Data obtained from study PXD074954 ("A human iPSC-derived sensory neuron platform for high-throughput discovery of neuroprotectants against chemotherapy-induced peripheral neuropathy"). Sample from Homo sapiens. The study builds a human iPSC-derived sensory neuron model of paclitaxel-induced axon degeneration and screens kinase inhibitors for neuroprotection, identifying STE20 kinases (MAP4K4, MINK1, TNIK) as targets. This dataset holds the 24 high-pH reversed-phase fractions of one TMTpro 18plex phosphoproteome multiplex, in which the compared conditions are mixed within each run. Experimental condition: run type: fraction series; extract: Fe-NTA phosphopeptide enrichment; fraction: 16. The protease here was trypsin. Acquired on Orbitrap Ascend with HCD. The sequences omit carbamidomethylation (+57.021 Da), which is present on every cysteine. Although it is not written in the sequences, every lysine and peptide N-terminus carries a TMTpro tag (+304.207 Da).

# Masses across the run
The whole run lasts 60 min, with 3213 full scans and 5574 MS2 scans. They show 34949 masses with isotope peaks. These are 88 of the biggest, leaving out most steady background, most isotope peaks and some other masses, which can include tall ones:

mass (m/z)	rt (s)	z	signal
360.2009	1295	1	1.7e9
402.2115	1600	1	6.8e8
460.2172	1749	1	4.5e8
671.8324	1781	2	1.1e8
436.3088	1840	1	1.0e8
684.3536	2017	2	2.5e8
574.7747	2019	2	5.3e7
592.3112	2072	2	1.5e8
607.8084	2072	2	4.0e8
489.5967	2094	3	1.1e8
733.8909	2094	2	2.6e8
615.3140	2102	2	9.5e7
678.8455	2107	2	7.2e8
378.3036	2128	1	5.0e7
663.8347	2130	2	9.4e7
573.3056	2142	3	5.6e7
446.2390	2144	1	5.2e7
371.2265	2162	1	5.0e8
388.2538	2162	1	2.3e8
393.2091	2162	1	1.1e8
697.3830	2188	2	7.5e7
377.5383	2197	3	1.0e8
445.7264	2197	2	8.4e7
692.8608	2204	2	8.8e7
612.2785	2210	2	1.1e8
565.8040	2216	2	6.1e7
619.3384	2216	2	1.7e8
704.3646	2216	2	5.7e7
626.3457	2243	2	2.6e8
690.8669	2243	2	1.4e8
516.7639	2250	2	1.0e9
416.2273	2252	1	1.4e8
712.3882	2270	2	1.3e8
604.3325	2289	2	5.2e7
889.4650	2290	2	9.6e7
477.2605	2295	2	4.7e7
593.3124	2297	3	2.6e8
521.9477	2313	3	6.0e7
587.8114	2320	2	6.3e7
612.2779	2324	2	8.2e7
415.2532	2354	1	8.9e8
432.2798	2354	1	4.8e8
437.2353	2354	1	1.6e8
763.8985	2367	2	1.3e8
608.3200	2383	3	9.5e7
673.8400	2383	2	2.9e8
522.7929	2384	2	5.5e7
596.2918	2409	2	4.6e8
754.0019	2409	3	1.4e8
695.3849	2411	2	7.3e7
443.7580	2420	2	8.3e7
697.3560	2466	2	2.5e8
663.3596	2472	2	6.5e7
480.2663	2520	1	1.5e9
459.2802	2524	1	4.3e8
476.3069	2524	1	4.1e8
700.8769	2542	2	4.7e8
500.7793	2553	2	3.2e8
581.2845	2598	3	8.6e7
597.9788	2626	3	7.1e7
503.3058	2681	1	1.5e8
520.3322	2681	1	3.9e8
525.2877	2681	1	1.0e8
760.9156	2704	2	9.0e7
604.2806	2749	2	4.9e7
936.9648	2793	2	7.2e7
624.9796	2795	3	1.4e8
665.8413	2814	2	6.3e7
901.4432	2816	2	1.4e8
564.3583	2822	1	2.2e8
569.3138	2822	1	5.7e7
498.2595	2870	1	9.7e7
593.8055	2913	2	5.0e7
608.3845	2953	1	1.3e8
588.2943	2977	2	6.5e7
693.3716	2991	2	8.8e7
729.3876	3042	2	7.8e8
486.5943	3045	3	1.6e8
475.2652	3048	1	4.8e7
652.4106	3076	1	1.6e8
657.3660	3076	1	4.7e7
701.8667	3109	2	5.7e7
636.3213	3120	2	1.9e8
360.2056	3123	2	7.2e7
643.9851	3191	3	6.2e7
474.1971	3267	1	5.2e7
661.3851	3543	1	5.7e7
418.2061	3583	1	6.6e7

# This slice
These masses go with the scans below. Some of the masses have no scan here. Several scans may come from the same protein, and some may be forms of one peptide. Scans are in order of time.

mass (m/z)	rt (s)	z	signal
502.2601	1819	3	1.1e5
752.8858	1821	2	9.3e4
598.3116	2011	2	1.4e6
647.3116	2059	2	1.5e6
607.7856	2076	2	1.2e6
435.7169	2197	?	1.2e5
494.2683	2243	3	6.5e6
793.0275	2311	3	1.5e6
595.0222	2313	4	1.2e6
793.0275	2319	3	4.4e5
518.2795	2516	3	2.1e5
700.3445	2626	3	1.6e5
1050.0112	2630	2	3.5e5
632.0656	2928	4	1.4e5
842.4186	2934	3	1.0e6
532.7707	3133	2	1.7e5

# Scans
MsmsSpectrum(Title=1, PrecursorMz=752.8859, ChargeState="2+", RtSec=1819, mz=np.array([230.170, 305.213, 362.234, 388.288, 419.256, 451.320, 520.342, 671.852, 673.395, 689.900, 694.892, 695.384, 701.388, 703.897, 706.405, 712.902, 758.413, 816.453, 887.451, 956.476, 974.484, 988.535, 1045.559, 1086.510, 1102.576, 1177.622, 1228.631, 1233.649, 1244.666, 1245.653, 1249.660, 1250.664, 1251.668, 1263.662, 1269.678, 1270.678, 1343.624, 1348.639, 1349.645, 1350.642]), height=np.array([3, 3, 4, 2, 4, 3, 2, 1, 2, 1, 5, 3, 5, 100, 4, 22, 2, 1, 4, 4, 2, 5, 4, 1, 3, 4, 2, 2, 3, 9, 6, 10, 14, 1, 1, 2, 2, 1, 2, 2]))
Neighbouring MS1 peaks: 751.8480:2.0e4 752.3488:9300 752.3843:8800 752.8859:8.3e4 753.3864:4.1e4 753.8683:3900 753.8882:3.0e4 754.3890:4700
Best candidate: GGPGQGES(+79.97)K (very strong)
Marked peaks:
whole tag: 305.213
b1: 362.234
b2: 419.256
y1: 451.320
y2-98: 520.342
a5: 673.395
b5: 701.388
precursor-98(2+): 703.897
y4-98: 706.405
b6: 758.413
b7: 887.451
b8-98: 956.476
y7-98: 988.535
y8-98: 1045.559
y7: 1086.510

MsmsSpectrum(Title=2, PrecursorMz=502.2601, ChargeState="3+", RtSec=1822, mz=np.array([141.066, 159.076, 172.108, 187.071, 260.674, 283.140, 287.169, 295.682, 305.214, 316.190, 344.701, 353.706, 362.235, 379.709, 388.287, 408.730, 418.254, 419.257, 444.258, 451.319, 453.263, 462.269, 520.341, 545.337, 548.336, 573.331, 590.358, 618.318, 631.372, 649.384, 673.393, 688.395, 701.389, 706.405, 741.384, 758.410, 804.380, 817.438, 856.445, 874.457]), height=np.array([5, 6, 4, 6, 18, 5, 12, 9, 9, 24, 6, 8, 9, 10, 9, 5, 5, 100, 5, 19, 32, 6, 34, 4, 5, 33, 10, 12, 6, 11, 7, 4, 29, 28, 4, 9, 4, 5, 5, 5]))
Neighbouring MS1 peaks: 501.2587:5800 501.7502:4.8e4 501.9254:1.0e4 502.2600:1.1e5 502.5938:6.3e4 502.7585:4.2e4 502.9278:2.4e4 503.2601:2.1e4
The same neutral mass as scan 1, at another charge and at about the same time. Recurring here: that scan's b1, b2, b5, b6 and y1.
Best candidate: GGPGQGES(+79.97)K (very strong)
Marked peaks:
internal-GE-28: 159.076
internal-GE: 187.071
y2-98(2+): 260.674
internal-PGQ: 283.140
whole tag: 305.214
y4-98(2+): 353.706
b1: 362.235
b2: 419.257
y1: 451.319
y2-98: 520.341
a4: 545.337
b4: 573.331
y2: 618.318
y3-98: 649.384
a5: 673.393
b5: 701.389
y4-98: 706.405
b6-17: 741.384
b6: 758.410
y4: 804.380

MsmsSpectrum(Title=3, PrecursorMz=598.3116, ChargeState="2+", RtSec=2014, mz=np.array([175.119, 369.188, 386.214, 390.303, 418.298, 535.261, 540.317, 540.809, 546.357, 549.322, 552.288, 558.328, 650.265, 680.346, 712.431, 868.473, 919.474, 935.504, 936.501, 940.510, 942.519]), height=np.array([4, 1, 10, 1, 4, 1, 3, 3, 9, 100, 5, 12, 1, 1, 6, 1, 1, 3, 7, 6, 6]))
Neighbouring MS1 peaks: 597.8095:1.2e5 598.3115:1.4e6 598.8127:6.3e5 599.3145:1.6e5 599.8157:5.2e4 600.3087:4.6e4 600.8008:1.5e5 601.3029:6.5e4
Best candidate: LQPS(+79.97)PNR (very strong)
Marked peaks:
y1: 175.119
y3-17: 369.188
y3: 386.214
a1: 390.303
b1: 418.298
b2: 546.357
precursor-98(2+): 549.322
y5-98: 552.288
y5: 650.265
y6-98: 680.346
b4-98: 712.431

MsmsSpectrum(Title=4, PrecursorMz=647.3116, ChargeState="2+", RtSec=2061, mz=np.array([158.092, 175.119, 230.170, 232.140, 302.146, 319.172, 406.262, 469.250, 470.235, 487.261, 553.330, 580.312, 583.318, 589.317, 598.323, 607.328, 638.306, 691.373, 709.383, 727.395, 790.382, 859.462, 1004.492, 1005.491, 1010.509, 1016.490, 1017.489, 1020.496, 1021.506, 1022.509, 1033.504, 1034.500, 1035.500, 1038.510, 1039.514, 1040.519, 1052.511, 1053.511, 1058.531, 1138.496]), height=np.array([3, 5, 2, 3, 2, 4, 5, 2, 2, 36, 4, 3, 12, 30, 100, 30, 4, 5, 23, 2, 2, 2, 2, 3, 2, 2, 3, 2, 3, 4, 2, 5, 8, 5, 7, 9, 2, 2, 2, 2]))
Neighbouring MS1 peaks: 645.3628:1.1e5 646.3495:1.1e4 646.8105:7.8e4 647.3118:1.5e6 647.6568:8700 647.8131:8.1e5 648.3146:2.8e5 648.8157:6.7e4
Best candidate: TST(+79.97)PFGSGR (weak); TS(+79.97)TPFGSGR (weak)
Same sequence; the site is what is uncertain.
Marked peaks, assuming the first:
y1-17: 158.092
y1: 175.119
y2: 232.140
y3-17: 302.146
y3: 319.172
b1: 406.262
precursor-98(2+): 598.323
precursor-18(2+): 638.306
y8-98: 790.382

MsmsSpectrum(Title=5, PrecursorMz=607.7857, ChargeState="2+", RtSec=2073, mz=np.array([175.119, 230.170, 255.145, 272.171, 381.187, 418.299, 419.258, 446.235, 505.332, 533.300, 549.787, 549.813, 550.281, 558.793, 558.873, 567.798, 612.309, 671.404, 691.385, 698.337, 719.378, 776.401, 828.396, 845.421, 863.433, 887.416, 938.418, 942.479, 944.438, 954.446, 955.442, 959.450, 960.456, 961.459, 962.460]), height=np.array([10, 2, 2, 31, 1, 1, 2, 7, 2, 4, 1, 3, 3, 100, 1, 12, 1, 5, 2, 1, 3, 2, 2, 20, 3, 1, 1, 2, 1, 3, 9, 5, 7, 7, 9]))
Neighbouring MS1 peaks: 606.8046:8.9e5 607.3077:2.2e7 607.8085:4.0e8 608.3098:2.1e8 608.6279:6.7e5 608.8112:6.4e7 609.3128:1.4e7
Best candidate: NNWGS(+79.97)PR (very strong)
Marked peaks:
y1: 175.119
y2-17: 255.145
y2: 272.171
b1: 419.258
b2: 533.300
precursor-98(2+): 558.793
a3: 691.385
y6-98: 698.337
b3: 719.378
b4: 776.401
b5-98: 845.421
b6-98: 942.479

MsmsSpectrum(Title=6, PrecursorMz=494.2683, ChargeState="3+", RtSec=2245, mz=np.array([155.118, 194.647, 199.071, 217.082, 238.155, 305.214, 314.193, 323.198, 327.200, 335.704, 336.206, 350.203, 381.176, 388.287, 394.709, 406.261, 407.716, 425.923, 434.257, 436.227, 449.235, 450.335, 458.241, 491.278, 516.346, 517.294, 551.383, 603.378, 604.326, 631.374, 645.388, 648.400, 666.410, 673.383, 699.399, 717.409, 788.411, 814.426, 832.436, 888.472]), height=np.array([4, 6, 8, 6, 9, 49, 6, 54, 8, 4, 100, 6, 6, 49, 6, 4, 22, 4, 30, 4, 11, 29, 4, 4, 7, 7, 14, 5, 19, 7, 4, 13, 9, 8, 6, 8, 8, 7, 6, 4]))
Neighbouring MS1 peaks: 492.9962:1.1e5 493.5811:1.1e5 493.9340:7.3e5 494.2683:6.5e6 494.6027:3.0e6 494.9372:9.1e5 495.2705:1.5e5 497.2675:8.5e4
Best candidate: EGT(+79.97)TTVGK (very weak); EGTT(+79.97)TVGK (very weak); EGTTT(+79.97)VGK (very weak)
Same sequence; the site is what is uncertain.
Marked peaks, assuming the first:
whole tag: 305.214
a1: 406.261
b1: 434.257
b2: 491.278

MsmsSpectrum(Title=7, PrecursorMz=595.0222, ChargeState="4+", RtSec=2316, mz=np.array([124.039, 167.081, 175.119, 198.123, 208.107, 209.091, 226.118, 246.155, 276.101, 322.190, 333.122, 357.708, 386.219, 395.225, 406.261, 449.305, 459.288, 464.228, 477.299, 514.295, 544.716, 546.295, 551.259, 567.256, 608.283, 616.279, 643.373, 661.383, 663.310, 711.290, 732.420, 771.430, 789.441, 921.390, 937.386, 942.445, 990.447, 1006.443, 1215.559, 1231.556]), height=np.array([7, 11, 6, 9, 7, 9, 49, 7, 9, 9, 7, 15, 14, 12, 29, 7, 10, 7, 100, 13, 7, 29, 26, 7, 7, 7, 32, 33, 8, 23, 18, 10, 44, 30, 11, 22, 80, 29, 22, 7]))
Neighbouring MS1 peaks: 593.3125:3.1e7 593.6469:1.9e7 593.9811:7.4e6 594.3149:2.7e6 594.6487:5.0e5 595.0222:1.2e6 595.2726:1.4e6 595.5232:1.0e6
Best candidate: TAPSAGM(+15.99)QPQPS(+79.97)LCSSAMR (very strong)
Marked peaks:
y1: 175.119
internal-QP-28: 198.123
internal-QP: 226.118
internal-M(+15.99)Q: 276.101
internal-GM(+15.99)Q: 333.122
b1: 406.261
a2: 449.305
b2-18: 459.288
y4: 464.228
b2: 477.299
y9(2+): 544.716
y5: 551.259
y11-98(2+): 608.283
b4-18: 643.373
b4: 661.383
y6: 711.290
b5: 732.420
b6-18: 771.430
b6: 789.441
y9-98: 990.447
y11-98: 1215.559

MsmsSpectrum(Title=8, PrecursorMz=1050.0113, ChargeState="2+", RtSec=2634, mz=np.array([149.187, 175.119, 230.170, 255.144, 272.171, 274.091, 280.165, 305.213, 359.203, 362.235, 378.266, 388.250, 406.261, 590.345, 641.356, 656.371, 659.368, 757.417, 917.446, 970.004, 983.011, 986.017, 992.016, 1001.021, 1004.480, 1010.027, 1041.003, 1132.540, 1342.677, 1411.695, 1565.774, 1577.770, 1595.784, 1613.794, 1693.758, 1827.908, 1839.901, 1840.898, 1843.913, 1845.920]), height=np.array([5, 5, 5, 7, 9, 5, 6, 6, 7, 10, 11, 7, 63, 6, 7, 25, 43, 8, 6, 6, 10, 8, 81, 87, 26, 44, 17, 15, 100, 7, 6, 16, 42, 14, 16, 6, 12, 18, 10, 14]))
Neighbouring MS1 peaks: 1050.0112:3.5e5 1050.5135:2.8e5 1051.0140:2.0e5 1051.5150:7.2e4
Best candidate: TPSS(+79.97)PLQSCTPSLSPR (very strong)
Marked peaks:
y1: 175.119
y2-17: 255.144
y2: 272.171
whole tag: 305.213
y3: 359.203
a1: 378.266
b1: 406.261
b3: 590.345
y6: 656.371
b4-98: 659.368
y7: 757.417
y8: 917.446
precursor-98(2+): 1001.021
y9: 1004.480
precursor-18(2+): 1041.003
y10: 1132.540
y12: 1342.677
y13-98: 1411.695
y15-98: 1595.784
y15: 1693.758

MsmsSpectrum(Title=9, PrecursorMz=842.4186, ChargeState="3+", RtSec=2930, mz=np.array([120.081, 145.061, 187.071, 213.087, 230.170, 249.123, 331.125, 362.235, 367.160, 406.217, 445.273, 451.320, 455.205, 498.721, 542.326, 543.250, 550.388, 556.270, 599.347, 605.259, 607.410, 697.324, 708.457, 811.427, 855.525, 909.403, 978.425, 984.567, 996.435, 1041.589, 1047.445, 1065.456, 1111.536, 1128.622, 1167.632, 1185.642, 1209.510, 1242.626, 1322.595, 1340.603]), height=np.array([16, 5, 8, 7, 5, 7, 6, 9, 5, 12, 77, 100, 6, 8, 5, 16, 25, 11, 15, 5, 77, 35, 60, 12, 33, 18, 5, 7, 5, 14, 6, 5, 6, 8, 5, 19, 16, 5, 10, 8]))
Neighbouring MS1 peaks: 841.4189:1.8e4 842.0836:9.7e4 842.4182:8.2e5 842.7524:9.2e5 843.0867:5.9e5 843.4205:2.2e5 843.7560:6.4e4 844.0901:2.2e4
Best candidate: GT(+79.97)PGPDSSGSLGSGEFTGVK (very strong)
Marked peaks:
imm F: 120.081
internal-SG: 145.061
internal-GE: 187.071
internal-PD: 213.087
internal-FT: 249.123
internal-GSGE: 331.125
b1: 362.235
internal-PGPD: 367.160
b2-98: 445.273
y1: 451.320
b3-98: 542.326
b2: 543.250
y2: 550.388
b4-98: 599.347
y3: 607.410
b4: 697.324
y4: 708.457
b6-98: 811.427
y5: 855.525
b6: 909.403
b7-18: 978.425
y6: 984.567
b7: 996.435
y7: 1041.589
b8-18: 1065.456
y8: 1128.622
y9-18: 1167.632
y9: 1185.642
b10-18: 1209.510
b11-98: 1242.626
b11-18: 1322.595
b11: 1340.603

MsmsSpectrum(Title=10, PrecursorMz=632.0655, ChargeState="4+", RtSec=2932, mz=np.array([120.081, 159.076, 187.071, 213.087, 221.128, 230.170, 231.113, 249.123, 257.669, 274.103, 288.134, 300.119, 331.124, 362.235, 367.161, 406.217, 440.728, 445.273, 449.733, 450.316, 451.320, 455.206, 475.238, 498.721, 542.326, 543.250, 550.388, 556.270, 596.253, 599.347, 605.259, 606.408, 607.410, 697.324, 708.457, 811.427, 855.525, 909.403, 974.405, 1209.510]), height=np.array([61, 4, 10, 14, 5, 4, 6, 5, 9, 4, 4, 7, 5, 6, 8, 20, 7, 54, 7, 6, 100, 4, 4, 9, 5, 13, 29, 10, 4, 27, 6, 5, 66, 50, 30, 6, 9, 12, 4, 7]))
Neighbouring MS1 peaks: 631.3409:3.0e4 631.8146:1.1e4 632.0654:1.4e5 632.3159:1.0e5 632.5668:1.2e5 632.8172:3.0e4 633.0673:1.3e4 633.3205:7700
Same neutral mass as scan 9, in a different charge state and at about the same time. Recurring here: scan 9's b2, b4, b6, y1, y2, y3, y4 and y5.
Best candidate: GT(+79.97)PGPDSSGSLGSGEFTGVK (very strong)
Marked peaks:
imm F: 120.081
internal-TG: 159.076
internal-GE: 187.071
internal-PD: 213.087
internal-FT-28: 221.128
internal-FT-18: 231.113
internal-FT: 249.123
internal-SGE: 274.103
internal-PDS: 300.119
internal-GSGE: 331.124
b1: 362.235
internal-PGPD: 367.161
b2-98: 445.273
y1: 451.320
b3-98: 542.326
b2: 543.250
y2: 550.388
b4-98: 599.347
y3: 607.410
b4: 697.324
y4: 708.457
b6-98: 811.427
y5: 855.525
b6: 909.403
b10-18: 1209.510

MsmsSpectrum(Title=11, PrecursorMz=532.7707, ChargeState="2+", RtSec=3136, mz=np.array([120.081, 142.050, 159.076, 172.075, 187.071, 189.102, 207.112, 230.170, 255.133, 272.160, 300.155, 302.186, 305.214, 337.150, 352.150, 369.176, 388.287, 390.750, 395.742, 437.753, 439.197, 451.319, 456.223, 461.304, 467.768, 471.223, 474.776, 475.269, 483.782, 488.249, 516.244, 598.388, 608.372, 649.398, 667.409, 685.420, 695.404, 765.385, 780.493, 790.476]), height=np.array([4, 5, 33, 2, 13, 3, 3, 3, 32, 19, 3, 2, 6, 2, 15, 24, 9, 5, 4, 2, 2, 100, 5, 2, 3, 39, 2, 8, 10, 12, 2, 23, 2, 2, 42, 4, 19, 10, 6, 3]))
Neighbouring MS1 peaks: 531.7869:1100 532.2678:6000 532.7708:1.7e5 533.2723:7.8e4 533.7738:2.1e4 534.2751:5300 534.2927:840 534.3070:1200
Best candidate: no reliable match

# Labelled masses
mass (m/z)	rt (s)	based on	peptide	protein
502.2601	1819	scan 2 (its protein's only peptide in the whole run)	GGPGQGES(+79.97)K	ADRA2B (rests on one peptide)
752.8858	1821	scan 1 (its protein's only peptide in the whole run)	GGPGQGES(+79.97)K	ADRA2B (rests on one peptide)
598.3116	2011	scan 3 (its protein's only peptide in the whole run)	LQPS(+79.97)PNR	ASAP2 (rests on one peptide)
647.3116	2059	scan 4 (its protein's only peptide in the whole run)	TST(+79.97)PFGSGR (site uncertain)	MPLKIP (rests on one peptide)
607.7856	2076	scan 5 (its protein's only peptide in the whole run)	NNWGS(+79.97)PR	ITGA7 (rests on one peptide)
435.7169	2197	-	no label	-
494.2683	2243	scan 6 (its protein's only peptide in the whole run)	EGT(+79.97)TTVGK (site uncertain)	KIF14 (rests on one peptide)
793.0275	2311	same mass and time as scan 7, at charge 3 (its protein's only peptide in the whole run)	TAPSAGM(+15.99)QPQPS(+79.97)LCSSAMR	CAMK2G (rests on one peptide)
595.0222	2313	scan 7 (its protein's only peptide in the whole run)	TAPSAGM(+15.99)QPQPS(+79.97)LCSSAMR	CAMK2G (rests on one peptide)
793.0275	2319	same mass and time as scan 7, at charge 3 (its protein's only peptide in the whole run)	TAPSAGM(+15.99)QPQPS(+79.97)LCSSAMR	CAMK2G (rests on one peptide)
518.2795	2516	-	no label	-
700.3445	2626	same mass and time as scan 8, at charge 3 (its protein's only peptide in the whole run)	TPSS(+79.97)PLQSCTPSLSPR	ACD (rests on one peptide)
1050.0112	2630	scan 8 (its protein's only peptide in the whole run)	TPSS(+79.97)PLQSCTPSLSPR	ACD (rests on one peptide)
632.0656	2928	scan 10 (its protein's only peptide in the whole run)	GT(+79.97)PGPDSSGSLGSGEFTGVK	EPS15L1 (rests on one peptide)
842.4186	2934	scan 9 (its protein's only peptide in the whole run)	GT(+79.97)PGPDSSGSLGSGEFTGVK	EPS15L1 (rests on one peptide)
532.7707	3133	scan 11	no label	-